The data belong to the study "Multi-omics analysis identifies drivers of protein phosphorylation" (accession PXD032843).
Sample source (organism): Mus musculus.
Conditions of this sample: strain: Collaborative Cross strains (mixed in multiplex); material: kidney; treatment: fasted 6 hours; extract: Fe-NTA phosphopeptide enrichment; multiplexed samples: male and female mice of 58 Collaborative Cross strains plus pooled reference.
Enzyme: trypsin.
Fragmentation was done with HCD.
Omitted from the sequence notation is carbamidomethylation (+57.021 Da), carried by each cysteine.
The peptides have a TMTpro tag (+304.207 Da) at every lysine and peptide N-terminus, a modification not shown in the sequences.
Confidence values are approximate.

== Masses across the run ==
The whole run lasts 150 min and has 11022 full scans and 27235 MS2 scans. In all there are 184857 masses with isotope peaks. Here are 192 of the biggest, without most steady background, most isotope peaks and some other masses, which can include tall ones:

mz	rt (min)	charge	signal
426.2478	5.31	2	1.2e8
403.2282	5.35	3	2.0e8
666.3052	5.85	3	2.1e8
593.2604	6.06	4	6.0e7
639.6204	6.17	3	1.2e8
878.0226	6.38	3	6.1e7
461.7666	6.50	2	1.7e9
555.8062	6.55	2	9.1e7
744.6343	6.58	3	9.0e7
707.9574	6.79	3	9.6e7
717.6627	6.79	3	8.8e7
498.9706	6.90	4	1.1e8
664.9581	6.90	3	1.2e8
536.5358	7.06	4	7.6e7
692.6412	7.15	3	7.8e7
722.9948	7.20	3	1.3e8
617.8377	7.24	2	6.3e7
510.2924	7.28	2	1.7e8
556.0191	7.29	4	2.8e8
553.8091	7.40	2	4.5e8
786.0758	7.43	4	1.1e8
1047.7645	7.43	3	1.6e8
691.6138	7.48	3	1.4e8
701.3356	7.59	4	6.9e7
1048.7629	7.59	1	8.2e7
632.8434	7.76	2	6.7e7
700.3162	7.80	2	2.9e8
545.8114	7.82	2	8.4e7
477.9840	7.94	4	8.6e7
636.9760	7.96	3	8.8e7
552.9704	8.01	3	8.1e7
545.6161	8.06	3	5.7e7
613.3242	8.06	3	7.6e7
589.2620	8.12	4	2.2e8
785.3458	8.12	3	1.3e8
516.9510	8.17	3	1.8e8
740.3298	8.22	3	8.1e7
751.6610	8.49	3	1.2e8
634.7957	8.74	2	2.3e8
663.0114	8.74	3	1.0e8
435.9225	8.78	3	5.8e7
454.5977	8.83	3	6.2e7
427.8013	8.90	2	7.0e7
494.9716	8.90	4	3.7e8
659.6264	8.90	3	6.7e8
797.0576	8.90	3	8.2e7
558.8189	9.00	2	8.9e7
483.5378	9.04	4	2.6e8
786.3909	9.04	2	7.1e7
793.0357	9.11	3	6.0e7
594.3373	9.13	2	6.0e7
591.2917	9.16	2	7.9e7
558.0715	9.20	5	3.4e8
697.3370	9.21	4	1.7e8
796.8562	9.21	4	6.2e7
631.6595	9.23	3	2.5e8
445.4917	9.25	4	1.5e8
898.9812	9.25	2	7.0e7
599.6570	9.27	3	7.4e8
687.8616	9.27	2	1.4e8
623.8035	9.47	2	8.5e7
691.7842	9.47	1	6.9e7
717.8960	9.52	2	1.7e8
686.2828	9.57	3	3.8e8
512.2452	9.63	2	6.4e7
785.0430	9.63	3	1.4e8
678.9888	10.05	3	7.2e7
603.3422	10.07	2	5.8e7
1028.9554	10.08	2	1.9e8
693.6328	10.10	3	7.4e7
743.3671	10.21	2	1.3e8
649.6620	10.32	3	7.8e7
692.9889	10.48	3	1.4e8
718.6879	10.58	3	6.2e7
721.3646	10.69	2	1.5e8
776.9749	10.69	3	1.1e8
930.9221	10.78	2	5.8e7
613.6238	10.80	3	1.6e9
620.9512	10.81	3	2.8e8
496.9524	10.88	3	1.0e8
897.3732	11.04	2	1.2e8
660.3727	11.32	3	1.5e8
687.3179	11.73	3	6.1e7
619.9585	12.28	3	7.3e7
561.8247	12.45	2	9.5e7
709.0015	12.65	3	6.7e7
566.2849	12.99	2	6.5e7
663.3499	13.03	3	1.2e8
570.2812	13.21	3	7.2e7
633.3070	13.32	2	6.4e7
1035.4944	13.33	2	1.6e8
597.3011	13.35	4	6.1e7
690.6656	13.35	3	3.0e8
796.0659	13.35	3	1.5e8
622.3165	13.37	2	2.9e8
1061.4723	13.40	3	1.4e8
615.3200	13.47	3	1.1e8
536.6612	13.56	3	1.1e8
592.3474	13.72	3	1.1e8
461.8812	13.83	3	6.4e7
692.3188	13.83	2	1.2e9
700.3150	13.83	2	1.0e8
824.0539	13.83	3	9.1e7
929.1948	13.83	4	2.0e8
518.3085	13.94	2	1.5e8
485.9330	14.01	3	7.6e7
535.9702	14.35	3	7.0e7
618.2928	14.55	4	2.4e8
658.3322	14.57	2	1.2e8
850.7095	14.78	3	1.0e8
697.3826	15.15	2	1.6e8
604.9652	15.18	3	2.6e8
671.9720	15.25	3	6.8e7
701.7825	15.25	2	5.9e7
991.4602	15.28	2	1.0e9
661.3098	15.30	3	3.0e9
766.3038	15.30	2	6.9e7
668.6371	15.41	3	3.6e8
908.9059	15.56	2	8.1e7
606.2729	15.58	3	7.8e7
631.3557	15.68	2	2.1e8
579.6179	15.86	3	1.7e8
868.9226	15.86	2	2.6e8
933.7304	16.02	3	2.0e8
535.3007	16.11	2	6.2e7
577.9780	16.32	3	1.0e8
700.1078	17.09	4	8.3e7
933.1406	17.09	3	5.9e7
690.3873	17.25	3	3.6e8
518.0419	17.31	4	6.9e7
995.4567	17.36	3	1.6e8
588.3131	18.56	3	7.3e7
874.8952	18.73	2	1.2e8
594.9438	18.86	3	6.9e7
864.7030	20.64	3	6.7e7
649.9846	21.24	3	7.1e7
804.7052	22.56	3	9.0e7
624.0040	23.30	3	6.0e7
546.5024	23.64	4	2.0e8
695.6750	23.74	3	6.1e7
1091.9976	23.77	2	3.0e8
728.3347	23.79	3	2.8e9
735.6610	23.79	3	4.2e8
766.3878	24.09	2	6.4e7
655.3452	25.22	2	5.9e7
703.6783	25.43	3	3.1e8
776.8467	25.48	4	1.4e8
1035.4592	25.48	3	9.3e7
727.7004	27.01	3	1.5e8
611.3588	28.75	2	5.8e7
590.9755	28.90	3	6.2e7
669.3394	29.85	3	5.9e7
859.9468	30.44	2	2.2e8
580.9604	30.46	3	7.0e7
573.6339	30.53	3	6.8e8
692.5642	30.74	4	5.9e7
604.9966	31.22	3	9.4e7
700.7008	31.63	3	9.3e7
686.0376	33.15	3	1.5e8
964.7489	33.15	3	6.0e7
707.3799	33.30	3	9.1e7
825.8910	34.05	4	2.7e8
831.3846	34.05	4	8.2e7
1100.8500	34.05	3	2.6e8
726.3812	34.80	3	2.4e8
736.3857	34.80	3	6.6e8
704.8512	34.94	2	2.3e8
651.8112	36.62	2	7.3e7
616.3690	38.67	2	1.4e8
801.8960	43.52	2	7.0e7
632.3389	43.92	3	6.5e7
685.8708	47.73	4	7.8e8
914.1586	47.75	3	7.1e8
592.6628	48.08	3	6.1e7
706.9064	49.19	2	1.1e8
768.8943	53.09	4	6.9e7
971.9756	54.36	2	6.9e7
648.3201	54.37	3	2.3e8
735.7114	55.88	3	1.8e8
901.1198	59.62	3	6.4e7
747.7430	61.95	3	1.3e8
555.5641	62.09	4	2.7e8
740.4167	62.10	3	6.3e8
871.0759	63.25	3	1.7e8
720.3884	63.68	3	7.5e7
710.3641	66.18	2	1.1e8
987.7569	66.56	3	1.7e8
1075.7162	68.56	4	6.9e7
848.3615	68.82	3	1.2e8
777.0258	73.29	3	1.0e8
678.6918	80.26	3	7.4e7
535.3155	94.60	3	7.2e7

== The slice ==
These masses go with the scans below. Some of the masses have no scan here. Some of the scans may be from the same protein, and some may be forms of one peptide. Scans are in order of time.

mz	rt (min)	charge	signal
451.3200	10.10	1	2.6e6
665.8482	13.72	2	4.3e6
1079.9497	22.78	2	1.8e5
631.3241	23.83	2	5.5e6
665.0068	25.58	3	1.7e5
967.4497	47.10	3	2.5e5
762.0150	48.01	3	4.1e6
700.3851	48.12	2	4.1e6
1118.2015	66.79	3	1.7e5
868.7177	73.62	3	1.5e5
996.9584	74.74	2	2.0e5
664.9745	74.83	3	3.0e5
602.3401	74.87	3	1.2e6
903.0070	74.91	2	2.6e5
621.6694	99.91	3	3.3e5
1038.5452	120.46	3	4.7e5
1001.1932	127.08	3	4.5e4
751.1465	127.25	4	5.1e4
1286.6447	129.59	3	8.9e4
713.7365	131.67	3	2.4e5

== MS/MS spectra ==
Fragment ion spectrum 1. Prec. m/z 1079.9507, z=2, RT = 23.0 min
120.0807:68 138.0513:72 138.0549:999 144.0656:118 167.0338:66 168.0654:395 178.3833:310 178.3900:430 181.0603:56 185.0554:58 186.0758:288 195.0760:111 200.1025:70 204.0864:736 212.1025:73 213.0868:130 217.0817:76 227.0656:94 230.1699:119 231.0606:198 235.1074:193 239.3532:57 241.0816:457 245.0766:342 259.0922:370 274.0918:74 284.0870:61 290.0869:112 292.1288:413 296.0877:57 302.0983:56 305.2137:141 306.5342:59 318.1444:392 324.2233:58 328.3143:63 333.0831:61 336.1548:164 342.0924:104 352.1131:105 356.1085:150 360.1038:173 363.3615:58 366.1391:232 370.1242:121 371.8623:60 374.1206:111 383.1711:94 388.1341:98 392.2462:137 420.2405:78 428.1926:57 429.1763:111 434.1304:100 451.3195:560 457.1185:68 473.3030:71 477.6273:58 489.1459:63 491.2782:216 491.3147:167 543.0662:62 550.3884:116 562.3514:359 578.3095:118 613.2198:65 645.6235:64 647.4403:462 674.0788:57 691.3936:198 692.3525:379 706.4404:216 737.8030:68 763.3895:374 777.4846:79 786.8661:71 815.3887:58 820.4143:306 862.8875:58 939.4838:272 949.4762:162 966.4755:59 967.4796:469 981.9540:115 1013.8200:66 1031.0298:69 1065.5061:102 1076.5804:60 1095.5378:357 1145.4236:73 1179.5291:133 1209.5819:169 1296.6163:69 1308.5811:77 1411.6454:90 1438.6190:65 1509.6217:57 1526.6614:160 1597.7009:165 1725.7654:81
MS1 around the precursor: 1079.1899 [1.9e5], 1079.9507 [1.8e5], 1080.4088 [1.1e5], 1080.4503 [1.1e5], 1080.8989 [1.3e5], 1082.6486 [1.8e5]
Suggested sequence: GESNAGFQNSDDAQTS[+79.9663]F
Confidence: high, 90%
Alternative assignments: GESNAGFQNSDDAQT[+79.9663]SF, very low, 10%
The fragments leave the site open.
Protein: Angiotensin-converting enzyme 2 (Ace2, Q8R0I0)
Ion assignments for the first candidate: 967.48: b7, 692.35: b4, 763.39: b5, 1095.54: b8, 820.41: b6, 939.48: a7, 491.28: b2, 235.11: y2-H3PO4, 1209.58: b9, 1597.70: b13, 336.15: y3-H3PO4, 949.48: b7-H2O, 1526.66: b12, 305.21: cleaved tag, 578.31: b3, 434.13: y3, 1411.65: b11, 1725.77: b14, 1296.62: b10, 120.08: immonium F, 333.08: y2, 302.10: DDA internal

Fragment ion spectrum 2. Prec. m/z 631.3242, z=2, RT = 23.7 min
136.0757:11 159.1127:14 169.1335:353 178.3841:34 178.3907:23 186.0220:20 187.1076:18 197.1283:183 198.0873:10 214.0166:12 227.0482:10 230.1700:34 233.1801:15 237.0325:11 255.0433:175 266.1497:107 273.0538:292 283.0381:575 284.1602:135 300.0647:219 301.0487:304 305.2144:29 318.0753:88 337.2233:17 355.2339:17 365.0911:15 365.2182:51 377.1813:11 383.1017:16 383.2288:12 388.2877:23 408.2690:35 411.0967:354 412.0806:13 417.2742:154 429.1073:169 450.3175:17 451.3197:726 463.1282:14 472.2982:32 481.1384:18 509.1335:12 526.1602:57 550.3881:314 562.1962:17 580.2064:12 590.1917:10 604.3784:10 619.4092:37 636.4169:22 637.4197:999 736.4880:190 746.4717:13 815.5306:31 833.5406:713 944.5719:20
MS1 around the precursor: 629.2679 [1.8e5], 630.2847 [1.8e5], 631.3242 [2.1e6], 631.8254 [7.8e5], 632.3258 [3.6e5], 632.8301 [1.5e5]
Suggested sequence: unknown

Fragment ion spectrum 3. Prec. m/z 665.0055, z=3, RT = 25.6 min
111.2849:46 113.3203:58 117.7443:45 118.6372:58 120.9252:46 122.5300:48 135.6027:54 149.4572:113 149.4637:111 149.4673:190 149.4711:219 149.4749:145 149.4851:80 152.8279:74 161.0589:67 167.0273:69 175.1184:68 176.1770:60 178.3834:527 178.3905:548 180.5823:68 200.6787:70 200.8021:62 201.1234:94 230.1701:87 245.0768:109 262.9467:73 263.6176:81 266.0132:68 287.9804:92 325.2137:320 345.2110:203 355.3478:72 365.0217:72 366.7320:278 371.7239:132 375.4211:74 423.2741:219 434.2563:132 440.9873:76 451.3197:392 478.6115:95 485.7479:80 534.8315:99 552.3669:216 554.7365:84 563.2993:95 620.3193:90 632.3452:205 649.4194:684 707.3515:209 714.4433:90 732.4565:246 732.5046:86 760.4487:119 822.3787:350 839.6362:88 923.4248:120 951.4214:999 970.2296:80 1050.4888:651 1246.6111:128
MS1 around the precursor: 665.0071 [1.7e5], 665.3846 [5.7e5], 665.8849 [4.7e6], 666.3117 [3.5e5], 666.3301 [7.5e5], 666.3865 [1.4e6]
Suggested sequence: EEGSDEVLT[+79.9663]PTK
Confidence: very high, 99%
Protein: NHS-like protein 1 (Nhsl1, Q8CAF4)
Ion assignments: 951.42: b6, 649.42: y3, 1050.49: b7, 451.32: y1, 822.38: b5, 325.21: y3^2, 366.73: y4-H3PO4^2, 732.46: y4-H3PO4, 423.27: y5-H3PO4^2, 552.37: y2, 707.35: b4, 632.35: parent-H3PO4^3, 434.26: b1, 1246.61: b9-H3PO4, 923.42: a6, 245.08: DE internal, 563.30: b2, 620.32: b3

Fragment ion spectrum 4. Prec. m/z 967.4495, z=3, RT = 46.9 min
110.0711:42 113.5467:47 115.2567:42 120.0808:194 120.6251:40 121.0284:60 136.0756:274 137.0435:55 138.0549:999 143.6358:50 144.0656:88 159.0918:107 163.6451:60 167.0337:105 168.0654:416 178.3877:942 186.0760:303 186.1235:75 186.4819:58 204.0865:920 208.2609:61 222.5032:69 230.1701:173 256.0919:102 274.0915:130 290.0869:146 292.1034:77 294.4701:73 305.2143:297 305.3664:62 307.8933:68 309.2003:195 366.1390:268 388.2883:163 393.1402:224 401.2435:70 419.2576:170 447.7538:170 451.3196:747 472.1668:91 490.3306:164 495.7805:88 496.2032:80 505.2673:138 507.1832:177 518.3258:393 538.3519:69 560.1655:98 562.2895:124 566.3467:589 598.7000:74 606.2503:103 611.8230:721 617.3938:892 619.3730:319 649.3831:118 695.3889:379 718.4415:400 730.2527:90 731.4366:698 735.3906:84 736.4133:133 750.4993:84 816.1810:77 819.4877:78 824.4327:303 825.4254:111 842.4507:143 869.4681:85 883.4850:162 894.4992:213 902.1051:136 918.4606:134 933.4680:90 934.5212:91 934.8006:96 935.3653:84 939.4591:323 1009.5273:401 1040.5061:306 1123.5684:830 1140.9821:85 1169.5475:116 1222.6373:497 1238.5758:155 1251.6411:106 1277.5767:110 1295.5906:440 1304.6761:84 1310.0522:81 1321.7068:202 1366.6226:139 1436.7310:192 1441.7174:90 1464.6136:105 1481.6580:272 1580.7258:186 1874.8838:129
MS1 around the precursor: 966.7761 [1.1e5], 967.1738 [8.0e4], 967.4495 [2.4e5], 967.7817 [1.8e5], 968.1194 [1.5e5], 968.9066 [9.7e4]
Suggested sequence: NVVNYDNVVDAGS[+79.9663]ETDEEDK
Confidence: very high, 98%
Protein: Zinc finger E-box-binding homeobox 2 (Zeb2, Q9R0G7)
Ion assignments: 617.39: b3, 1123.57: b7, 451.32: y1, 731.44: b4, 566.35: y2, 1222.64: b8, 1295.59: y9-H3PO4, 1009.53: b6, 518.33: b2, 695.39: y3, 939.46: y5, 1040.51: y6, 824.43: y4, 305.21: cleaved tag, 136.08: immonium Y, 1481.66: y11-H3PO4, 393.14: NYD internal, 894.50: b5, 1321.71: b9, 1436.73: b10, 1580.73: y12-H3PO4, 507.18: NYDN internal, 419.26: b1, 490.33: a2, 1238.58: y8-H3PO4, 1366.62: y10-H3PO4, 1169.55: y7, 825.43: y4 isotope, 1464.61: y10, 1304.68: b9-NH3

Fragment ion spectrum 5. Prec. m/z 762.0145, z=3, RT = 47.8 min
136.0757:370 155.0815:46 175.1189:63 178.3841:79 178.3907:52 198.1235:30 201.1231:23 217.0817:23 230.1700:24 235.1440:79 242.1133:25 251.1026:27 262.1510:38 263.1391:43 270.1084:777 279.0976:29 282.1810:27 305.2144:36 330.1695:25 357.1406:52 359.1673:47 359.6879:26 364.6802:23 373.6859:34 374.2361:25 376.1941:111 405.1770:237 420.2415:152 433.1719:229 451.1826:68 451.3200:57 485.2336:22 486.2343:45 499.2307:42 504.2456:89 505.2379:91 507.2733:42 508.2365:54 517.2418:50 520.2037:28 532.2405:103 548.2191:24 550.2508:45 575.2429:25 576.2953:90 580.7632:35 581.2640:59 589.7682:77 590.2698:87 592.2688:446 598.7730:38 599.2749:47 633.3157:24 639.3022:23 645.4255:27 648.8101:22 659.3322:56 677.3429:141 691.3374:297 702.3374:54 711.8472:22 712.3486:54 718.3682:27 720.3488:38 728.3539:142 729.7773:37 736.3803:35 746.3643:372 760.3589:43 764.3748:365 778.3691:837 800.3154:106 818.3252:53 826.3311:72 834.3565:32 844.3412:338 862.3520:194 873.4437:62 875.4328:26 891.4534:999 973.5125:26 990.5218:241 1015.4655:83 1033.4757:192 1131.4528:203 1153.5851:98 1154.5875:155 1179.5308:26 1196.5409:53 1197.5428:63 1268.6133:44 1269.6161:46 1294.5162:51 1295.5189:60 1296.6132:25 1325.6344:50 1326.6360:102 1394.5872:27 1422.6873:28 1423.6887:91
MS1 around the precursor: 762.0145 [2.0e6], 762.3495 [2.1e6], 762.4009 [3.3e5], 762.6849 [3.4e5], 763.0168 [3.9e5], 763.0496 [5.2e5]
Suggested sequence: DSS[+79.9663]TSPGDYVLSVSENSR
Confidence: moderate, 65%
Alternative assignments: DSSTS[+79.9663]PGDYVLSVSENSR, very low, 25%; DSST[+79.9663]SPGDYVLSVSENSR, very low, 5%
The fragments leave the site open.
Protein: Crk protein (Crk, Q8JZR2)
Ion assignments for the first candidate: 891.45: y8, 778.37: y7, 270.11: PGD internal, 592.27: y5, 746.36: y14-H2O^2, 136.08: immonium Y, 764.37: b5-H3PO4, 844.34: b5-H2O, 691.34: y6, 990.52: y9, 433.17: PGDY internal, 1131.45: b8, 862.35: b5, 1033.48: b8-H3PO4, 420.24: b1, 677.34: b4-H3PO4, 376.19: y3, 532.24: PGDYV internal, 1153.59: y10, 505.24: y4, 576.30: b3-H3PO4, 235.14: YV-CO internal, 1197.54: b9-H3PO4 isotope, 175.12: y1, 873.44: y8-H2O, 1295.52: b9 isotope, 1196.54: b9-H3PO4, 357.14: SPGD internal, 1294.52: b9, 1325.63: y12, 359.17: y3-NH3, 155.08: PG internal, 1269.62: y11 isotope, 1268.61: y11, 760.36: y7-H2O, 263.14: YV internal, 507.27: b2, 262.15: y2, 305.21: cleaved tag, 834.36: a5, 279.10: DY internal, 1422.69: y13, 251.10: DY-CO internal, 575.24: y5-NH3, 242.11: SPG internal, 201.12: LS internal, 217.08: SE internal, 711.85: y13^2

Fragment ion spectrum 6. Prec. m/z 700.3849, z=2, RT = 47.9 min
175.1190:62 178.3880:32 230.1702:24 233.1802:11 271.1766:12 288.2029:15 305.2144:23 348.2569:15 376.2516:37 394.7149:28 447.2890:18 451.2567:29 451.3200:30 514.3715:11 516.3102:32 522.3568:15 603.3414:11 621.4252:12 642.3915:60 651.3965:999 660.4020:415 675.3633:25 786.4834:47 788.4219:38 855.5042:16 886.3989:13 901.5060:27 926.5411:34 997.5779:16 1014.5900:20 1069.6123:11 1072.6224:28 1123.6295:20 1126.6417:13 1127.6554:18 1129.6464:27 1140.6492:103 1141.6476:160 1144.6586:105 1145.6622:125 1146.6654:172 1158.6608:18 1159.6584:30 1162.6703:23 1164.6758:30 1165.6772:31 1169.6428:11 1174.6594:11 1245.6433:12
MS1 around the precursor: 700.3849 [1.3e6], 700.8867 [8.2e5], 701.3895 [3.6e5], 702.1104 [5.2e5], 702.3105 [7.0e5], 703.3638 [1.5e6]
Suggested sequence: AAS[+79.9663]SANLLLR
Confidence: very high, 98%
Protein: Echinoderm microtubule-associated protein-like 3 (Eml3, Q8VC03)
Ion assignments: 651.40: parent-H3PO4^2, 175.12: y1, 786.48: y7, 788.42: b6-H3PO4, 376.25: b1, 926.54: y9-H3PO4, 516.31: b3-H3PO4, 901.51: b7-H3PO4, 305.21: cleaved tag, 1014.59: b8-H3PO4, 447.29: b2, 855.50: y8-H3PO4, 348.26: a1, 288.20: y2, 886.40: b6, 271.18: y2-NH3, 514.37: y4, 603.34: b4-H3PO4

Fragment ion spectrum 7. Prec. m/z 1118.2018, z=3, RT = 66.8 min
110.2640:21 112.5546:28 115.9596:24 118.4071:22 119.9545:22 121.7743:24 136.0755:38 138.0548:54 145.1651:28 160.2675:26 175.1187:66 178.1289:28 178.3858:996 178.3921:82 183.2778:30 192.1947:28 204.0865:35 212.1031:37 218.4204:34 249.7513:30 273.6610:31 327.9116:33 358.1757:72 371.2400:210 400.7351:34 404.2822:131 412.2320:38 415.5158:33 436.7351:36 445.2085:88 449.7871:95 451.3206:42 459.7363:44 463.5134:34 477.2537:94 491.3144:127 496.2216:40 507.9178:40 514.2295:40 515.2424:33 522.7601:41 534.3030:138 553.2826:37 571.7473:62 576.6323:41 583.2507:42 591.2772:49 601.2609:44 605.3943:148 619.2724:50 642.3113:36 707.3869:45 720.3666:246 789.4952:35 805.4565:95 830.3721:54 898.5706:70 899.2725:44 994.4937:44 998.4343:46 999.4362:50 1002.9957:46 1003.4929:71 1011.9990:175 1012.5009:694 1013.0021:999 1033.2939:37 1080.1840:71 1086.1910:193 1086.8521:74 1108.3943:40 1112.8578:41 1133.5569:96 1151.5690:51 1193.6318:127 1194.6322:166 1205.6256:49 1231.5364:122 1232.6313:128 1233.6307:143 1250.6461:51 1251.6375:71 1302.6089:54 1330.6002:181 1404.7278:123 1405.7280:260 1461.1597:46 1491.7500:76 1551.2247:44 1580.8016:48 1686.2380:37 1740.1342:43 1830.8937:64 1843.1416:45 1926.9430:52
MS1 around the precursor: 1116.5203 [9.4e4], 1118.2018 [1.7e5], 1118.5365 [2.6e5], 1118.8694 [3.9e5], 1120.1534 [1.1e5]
Suggested sequence: VSCS[+79.9663]PTSGAVPPYSSSPNPYQTAVYPVR
Confidence: high, 90%
Protein: Myelin-associated neurite-outgrowth inhibitor (Fam168b, Q80XQ8)
Ion assignments: 720.37: b4-H3PO4, 371.24: y3, 1330.60: b10, 1012.00: y18^2, 1194.63: y10 isotope, 1233.63: b10-H3PO4 isotope, 534.30: y4, 404.28: b1, 1232.63: b10-H3PO4, 491.31: b2, 1193.63: y10, 1404.73: y12, 1231.54: b9, 1133.56: b9-H3PO4, 805.46: y7, 445.21: PPYS internal, 1491.75: y13, 358.18: PPY internal, 1003.49: y18-NH3^2, 175.12: y1, 1302.61: a10, 619.27: PPYSSS internal, 999.44: b6-H2O isotope, 998.43: b6-H2O, 1003.00: y18-H2O^2, 136.08: immonium Y

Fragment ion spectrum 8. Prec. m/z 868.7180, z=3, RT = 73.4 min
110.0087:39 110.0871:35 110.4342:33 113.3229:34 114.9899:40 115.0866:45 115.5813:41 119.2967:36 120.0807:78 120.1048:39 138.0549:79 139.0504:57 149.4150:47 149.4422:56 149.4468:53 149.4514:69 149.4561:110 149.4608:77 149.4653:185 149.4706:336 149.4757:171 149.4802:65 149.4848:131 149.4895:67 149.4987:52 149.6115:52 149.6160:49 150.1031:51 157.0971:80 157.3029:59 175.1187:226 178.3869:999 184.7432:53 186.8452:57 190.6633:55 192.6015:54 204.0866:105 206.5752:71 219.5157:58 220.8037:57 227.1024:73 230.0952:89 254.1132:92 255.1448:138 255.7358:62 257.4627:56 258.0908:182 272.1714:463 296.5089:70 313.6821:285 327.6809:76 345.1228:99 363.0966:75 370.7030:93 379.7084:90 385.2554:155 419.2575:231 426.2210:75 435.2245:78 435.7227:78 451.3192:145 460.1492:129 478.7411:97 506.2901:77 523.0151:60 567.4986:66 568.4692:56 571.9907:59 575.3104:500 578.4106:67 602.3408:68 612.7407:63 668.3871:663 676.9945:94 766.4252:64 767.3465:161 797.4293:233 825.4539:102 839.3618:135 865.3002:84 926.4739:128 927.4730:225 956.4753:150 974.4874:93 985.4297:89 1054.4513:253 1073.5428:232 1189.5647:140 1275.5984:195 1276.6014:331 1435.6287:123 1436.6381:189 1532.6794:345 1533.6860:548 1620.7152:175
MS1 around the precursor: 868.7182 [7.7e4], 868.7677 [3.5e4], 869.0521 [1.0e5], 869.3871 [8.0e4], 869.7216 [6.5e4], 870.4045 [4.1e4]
Suggested sequence: GGSS[+79.9663]PSQSPCSDFEEPWLPR
Confidence: high, 95%
Protein: NHS-like protein 1 (Nhsl1, Q8CAF4)
Ion assignments: 668.39: y5, 1533.69: y12 isotope, 575.31: b4-H3PO4, 272.17: y2, 1532.68: y12, 1054.45: b8-H2O, 797.43: y6, 1073.54: y8, 419.26: b2, 175.12: y1, 1275.60: y10, 1436.64: y11 isotope, 385.26: y3, 255.14: y2-NH3, 839.36: b6-H2O, 460.15: PCSD internal, 926.47: y7, 1435.63: y11, 345.12: SPC internal, 974.49: b8-H3PO4, 985.43: b7, 120.08: immonium F, 506.29: b3, 363.10: CSD internal

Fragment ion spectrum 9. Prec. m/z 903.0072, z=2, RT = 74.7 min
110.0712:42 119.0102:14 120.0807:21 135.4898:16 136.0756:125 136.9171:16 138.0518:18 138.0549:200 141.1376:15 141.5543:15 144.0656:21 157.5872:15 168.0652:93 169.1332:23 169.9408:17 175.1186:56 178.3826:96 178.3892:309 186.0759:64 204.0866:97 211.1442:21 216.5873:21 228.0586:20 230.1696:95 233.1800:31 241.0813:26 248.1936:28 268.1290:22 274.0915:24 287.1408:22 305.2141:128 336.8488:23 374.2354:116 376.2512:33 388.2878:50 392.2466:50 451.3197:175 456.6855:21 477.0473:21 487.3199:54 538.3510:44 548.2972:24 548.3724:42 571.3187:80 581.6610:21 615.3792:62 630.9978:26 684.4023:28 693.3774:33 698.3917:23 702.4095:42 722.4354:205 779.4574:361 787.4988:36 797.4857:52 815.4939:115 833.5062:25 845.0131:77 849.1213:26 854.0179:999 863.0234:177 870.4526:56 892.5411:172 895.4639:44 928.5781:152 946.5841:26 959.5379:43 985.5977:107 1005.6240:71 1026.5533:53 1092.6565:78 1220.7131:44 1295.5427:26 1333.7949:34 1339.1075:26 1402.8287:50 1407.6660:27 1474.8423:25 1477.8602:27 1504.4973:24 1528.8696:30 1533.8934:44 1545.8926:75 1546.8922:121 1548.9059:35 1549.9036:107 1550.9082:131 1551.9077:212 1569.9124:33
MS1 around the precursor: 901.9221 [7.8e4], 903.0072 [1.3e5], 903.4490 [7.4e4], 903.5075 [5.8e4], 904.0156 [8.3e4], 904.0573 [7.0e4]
Suggested sequence: S[+79.9663]LQSLLGPSSK
Confidence: very high, 99%
Protein: Coronin-7 (Coro7, Q9D2V7)
Ion assignments: 854.02: parent-H3PO4^2, 779.46: y5, 722.44: y4, 451.32: y1, 892.54: y6, 928.58: b6-H3PO4, 305.21: cleaved tag, 815.49: b5-H3PO4, 985.60: b7-H3PO4, 1092.66: y8, 1005.62: y7, 615.38: b3-H3PO4, 487.32: b2-H3PO4, 1026.55: b6, 1220.71: y9, 895.46: b5-H2O, 538.35: y2, 702.41: b4-H3PO4, 1333.79: y10

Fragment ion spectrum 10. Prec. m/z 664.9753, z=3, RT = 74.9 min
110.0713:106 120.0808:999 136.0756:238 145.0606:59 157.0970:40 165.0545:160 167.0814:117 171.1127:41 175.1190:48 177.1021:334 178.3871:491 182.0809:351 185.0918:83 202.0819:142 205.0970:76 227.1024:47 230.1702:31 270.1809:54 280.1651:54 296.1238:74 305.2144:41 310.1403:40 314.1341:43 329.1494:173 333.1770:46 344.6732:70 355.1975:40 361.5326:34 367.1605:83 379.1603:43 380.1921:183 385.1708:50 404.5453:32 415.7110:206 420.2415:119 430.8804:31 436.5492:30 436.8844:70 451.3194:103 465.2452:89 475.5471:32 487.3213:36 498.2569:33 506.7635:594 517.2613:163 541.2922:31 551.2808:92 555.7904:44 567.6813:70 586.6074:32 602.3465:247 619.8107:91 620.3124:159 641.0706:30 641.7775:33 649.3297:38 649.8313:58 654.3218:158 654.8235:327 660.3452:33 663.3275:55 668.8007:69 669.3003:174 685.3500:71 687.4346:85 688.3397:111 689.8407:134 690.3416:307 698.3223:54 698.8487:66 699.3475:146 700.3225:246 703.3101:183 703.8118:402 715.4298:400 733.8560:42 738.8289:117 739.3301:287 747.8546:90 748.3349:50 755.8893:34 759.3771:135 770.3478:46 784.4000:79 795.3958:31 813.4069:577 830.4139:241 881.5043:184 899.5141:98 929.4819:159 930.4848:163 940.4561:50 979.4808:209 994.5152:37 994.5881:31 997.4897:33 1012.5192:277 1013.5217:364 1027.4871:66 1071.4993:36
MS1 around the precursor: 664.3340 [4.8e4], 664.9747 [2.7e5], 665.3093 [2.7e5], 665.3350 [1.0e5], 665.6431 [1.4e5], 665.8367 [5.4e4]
Suggested sequence: DMHAAVT[+79.9663]PESAIGFY
Confidence: very high, 99%
Protein: Intraflagellar transport protein 57 homolog (Ift57, Q8BXG3)
Ion assignments: 120.08: immonium F, 506.76: b7-H3PO4^2, 182.08: y1, 1012.52: b7-H3PO4, 830.41: b5, 136.08: immonium Y, 415.71: b5^2, 703.31: b10-H2O^2, 380.19: b4^2, 329.15: y2, 930.48: b6 isotope, 929.48: b6, 759.38: b4, 420.24: b1, 738.83: b11-H2O^2, 688.34: b3, 110.07: immonium H, 551.28: b2, 619.81: b9-H3PO4^2, 465.25: b6^2, 296.12: PES-H2O internal, 344.67: b3^2, 668.80: b9^2, 698.85: b11-H3PO4^2, 663.33: b10-H3PO4^2, 385.17: PESA internal, 314.13: PES internal, 305.21: cleaved tag, 498.26: PESAI internal, 660.35: a3

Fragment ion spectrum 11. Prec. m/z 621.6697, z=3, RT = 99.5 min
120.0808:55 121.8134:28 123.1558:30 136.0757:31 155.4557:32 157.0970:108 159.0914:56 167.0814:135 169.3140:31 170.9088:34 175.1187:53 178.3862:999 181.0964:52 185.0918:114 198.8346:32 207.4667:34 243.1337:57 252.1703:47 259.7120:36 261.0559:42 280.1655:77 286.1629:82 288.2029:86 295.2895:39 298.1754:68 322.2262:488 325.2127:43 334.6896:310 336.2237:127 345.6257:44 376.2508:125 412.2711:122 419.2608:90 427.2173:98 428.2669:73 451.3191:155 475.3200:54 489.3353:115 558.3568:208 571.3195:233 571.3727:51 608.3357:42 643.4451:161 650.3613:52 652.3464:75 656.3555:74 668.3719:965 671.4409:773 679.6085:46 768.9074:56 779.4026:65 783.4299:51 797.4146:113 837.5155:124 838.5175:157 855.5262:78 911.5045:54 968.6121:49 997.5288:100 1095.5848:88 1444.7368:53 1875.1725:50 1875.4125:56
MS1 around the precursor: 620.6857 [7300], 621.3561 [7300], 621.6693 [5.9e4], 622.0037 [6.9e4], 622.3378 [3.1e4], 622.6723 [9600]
Suggested sequence: ALS[+79.9663]LPSLEPPGELR
Confidence: very high, 99%
Protein: Docking protein 3 (Dok3, Q9QZK7)
Ion assignments: 668.37: y6, 671.44: b4-H3PO4, 334.69: y6^2, 571.32: y5, 558.36: b3-H3PO4, 167.08: PS-H2O internal, 376.25: b1, 489.34: b2, 185.09: PS internal, 797.41: y7, 157.10: PS-CO internal, 997.53: y9, 427.22: PSLE internal, 288.20: y2, 286.16: y5^2, 855.53: b6-H3PO4, 280.17: LPS-H2O internal, 298.18: LPS internal, 779.40: y7-H2O, 243.13: LE internal, 175.12: y1, 650.36: y6-H2O, 968.61: b7-H3PO4

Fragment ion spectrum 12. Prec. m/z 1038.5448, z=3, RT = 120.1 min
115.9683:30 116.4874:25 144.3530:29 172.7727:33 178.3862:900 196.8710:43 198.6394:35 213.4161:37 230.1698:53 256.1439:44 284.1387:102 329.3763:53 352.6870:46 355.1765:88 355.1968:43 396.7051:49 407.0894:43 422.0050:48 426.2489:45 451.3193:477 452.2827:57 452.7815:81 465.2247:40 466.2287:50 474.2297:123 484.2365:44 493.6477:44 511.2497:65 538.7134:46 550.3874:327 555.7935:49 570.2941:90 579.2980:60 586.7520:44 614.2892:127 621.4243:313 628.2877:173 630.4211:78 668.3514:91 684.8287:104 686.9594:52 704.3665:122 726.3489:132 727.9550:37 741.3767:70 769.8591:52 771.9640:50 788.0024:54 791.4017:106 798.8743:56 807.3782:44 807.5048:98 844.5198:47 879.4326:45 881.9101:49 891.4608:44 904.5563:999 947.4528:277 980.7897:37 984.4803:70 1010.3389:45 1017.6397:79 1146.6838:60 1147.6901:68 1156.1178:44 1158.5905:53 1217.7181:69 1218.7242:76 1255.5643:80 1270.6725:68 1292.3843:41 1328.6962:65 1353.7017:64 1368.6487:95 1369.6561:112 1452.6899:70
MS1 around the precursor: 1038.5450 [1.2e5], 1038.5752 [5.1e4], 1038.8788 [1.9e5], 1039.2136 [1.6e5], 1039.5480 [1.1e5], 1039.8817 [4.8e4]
Suggested sequence: FHDSSS[+79.9663]PLLTSGPSVAELPWAVK
Confidence: moderate, 75%
Alternative assignments: FHDSS[+79.9663]SPLLTSGPSVAELPWAVK, very low, 20%
The fragments leave the site open.
Protein: Epidermal growth factor receptor substrate 15 (Eps15, P42567)
Ion assignments for the first candidate: 904.56: y5, 451.32: y1, 550.39: y2, 621.42: y3, 947.45: b6-H3PO4, 628.29: b8^2, 726.35: b10-H2O^2, 474.23: b6-H3PO4^2, 704.37: b3, 1369.66: b9 isotope, 791.40: b4, 684.83: b9^2, 284.14: PW internal, 807.50: y4, 1368.65: b9, 355.18: PWA internal, 452.78: y5^2, 1255.56: b8, 1017.64: y6, 1218.72: y8 isotope, 984.48: b16^2, 1217.72: y8, 1270.67: b9-H3PO4, 1147.69: y7 isotope, 579.30: b8-H3PO4^2, 1146.68: y7, 452.28: b1, 769.86: b11-H2O^2, 352.69: b3^2, 256.14: PW-CO internal, 484.24: PSVAE internal, 807.38: b12^2, 355.20: PSVA internal

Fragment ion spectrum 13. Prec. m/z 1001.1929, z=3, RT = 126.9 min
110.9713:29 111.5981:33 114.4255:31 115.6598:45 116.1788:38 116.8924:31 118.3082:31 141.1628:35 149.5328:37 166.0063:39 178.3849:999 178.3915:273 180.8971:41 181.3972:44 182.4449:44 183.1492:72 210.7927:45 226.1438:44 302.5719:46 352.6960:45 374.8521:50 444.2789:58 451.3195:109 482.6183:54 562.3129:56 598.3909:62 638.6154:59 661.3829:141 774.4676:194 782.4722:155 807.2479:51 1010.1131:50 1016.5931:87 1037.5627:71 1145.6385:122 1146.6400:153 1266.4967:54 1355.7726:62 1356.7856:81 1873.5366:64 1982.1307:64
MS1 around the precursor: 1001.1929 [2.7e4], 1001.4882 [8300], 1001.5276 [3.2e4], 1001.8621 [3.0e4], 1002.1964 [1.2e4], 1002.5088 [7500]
Suggested sequence: GAEVLLEEPLPLETAGES[+79.9663]PSFK
Confidence: high, 90%
Protein: Zinc finger protein 263 (Znf263, Q8CF60)
Ion assignments: 774.47: b5, 782.47: y4, 1146.64: b8 isotope, 661.38: b4, 1145.64: b8, 451.32: y1, 1016.59: b7, 1356.79: b10 isotope, 1037.56: y7-H3PO4, 1355.77: b10, 598.39: y2, 562.31: b3

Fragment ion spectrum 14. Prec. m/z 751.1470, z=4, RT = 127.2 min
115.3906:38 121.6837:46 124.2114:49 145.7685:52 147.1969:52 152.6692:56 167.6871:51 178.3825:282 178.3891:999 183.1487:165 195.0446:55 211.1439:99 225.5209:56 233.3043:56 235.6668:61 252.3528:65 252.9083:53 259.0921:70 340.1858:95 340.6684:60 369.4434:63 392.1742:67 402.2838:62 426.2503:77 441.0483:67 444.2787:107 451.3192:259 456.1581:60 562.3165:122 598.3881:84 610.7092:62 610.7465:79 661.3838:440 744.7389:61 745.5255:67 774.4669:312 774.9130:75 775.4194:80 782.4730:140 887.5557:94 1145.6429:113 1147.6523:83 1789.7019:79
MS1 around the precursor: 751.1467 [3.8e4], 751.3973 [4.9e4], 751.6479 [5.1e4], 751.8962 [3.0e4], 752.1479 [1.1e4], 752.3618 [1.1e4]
Same neutral mass as scan 13, at another charge and at about the same time. The peaks in common include that scan's b3, b4, b5, b8, y1, y2 and y4.
Suggested sequence: GAEVLLEEPLPLETAGES[+79.9663]PSFK
Confidence: high, 90%
Protein: Zinc finger protein 263 (Znf263, Q8CF60)
Ion assignments: 661.38: b4, 774.47: b5, 451.32: y1, 782.47: y4, 562.32: b3, 1145.64: b8, 340.19: EPL internal, 887.56: b6, 598.39: y2, 775.42: y12-H3PO4^2 isotope, 426.25: y5-H3PO4^2, 774.91: y12-H3PO4^2

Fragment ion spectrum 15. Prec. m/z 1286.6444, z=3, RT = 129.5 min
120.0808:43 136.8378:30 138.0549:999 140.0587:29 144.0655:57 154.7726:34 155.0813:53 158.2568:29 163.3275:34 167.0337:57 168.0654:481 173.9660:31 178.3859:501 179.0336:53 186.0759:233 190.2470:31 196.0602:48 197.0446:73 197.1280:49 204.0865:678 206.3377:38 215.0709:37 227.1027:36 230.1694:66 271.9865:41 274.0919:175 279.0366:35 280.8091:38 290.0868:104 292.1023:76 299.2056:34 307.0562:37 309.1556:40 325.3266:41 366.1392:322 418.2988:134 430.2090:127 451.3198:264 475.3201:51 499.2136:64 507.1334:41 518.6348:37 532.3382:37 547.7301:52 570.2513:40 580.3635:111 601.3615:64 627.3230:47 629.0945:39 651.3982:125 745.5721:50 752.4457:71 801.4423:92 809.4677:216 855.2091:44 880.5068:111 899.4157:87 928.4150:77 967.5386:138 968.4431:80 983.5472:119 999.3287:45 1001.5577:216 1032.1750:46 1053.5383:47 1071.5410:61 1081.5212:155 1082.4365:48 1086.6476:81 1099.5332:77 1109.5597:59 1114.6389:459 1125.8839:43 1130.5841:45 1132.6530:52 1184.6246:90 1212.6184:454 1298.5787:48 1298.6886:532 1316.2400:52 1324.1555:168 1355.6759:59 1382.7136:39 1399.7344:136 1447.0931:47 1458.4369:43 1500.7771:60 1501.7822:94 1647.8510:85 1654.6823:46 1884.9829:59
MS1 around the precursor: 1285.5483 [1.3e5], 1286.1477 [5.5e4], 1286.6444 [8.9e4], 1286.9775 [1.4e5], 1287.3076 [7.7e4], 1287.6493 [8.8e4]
Suggested sequence: LGGS[+79.9663]AESLIPGFQPTQGDAFTTPSFSAGTAEK
Confidence: very high, 99%
Protein: AP2-associated protein kinase 1 (Aak1, Q3UHJ0)
Ion assignments: 1298.69: y10, 1212.62: b9, 451.32: y1, 1001.56: b8-H3PO4, 809.47: y5, 1081.52: b8-H2O, 967.54: y7, 1399.73: y11, 418.30: b1, 430.21: PGFQ internal, 651.40: y3, 580.36: y2, 880.51: y6, 1501.78: y12 isotope, 801.44: b6-H3PO4, 1184.62: a9, 899.42: b6, 1647.85: y13, 968.44: b7-H2O, 1099.53: b8, 752.45: y4, 499.21: PTQGD internal, 601.36: b4-H3PO4, 1071.54: a8, 1500.78: y12, 475.32: b2, 120.08: immonium F, 570.25: PTQGDA internal, 1382.71: y11-NH3, 532.34: b3

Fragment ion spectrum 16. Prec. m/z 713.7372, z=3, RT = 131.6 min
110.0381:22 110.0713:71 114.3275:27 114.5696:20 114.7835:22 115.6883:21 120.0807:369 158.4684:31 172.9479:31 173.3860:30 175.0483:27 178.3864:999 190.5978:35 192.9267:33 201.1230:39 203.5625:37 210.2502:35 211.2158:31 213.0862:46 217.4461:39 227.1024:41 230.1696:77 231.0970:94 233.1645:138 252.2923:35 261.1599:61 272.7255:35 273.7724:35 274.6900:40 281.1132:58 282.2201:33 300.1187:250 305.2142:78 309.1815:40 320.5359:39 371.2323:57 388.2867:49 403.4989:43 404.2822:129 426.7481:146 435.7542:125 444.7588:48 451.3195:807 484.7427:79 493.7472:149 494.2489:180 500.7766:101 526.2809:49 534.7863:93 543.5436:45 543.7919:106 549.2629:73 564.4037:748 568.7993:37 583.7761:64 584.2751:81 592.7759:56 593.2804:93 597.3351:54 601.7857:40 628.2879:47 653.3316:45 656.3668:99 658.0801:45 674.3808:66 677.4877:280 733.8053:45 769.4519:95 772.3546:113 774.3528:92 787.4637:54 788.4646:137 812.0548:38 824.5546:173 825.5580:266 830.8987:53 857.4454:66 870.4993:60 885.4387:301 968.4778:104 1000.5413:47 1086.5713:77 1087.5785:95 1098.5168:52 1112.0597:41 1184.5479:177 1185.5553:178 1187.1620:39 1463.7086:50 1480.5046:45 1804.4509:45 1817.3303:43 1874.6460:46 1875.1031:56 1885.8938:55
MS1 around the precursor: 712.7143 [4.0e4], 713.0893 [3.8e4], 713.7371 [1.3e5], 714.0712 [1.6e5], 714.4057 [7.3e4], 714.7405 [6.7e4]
Suggested sequence: VSS[+79.9663]GGLTESLFILK
Confidence: low, 60%
Alternative assignments: VS[+79.9663]SGGLTESLFILK, low, 40%
The fragments leave the site open.
Protein: DENN domain-containing protein 1B (Dennd1b, Q3U1T9)
Ion assignments for the first candidate: 451.32: y1, 564.40: y2, 120.08: immonium F, 885.44: b6, 677.49: y3, 1185.56: b9-H2O isotope, 1184.55: b9-H2O, 824.55: y4, 404.28: b1, 772.35: b5, 968.48: b7-H2O, 305.21: cleaved tag, 857.45: a6, 674.38: b5-H3PO4, 787.46: b6-H3PO4

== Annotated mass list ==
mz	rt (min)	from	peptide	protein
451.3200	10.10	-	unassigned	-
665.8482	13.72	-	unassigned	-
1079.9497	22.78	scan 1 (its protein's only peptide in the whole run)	GESNAGFQNSDDAQTS[+79.9663]F (site uncertain)	Ace2 (rests on one peptide)
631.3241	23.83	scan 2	unassigned	-
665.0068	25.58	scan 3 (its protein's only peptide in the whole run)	EEGSDEVLT[+79.9663]PTK	Nhsl1 (rests on one peptide)
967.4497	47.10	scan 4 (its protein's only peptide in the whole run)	NVVNYDNVVDAGS[+79.9663]ETDEEDK	Zeb2 (rests on one peptide)
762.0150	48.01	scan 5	DSS[+79.9663]TSPGDYVLSVSENSR (site uncertain)	Crk
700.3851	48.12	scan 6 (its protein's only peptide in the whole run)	AAS[+79.9663]SANLLLR	Eml3 (rests on one peptide)
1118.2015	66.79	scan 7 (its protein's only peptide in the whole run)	VSCS[+79.9663]PTSGAVPPYSSSPNPYQTAVYPVR	Fam168b (rests on one peptide)
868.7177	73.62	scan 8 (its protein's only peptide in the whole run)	GGSS[+79.9663]PSQSPCSDFEEPWLPR	Nhsl1 (rests on one peptide)
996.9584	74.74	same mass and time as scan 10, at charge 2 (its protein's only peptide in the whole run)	DMHAAVT[+79.9663]PESAIGFY	Ift57 (rests on one peptide)
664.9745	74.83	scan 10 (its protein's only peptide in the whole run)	DMHAAVT[+79.9663]PESAIGFY	Ift57 (rests on one peptide)
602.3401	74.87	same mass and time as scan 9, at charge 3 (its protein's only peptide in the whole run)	S[+79.9663]LQSLLGPSSK	Coro7 (rests on one peptide)
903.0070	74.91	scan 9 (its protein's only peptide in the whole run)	S[+79.9663]LQSLLGPSSK	Coro7 (rests on one peptide)
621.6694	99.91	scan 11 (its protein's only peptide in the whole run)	ALS[+79.9663]LPSLEPPGELR	Dok3 (rests on one peptide)
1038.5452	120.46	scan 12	FHDSSS[+79.9663]PLLTSGPSVAELPWAVK (site uncertain)	Eps15
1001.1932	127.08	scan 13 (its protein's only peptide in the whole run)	GAEVLLEEPLPLETAGES[+79.9663]PSFK	Znf263 (rests on one peptide)
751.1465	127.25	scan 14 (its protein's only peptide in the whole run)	GAEVLLEEPLPLETAGES[+79.9663]PSFK	Znf263 (rests on one peptide)
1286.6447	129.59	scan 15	LGGS[+79.9663]AESLIPGFQPTQGDAFTTPSFSAGTAEK	Aak1
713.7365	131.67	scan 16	VSS[+79.9663]GGLTESLFILK (site uncertain)	Dennd1b

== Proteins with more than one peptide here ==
- Scans 3 and 8: 2 peptides of NHS-like protein 1 (Nhsl1, Q8CAF4). These scans cover residues 710-729 and 1329-1340 of its 1587 residues.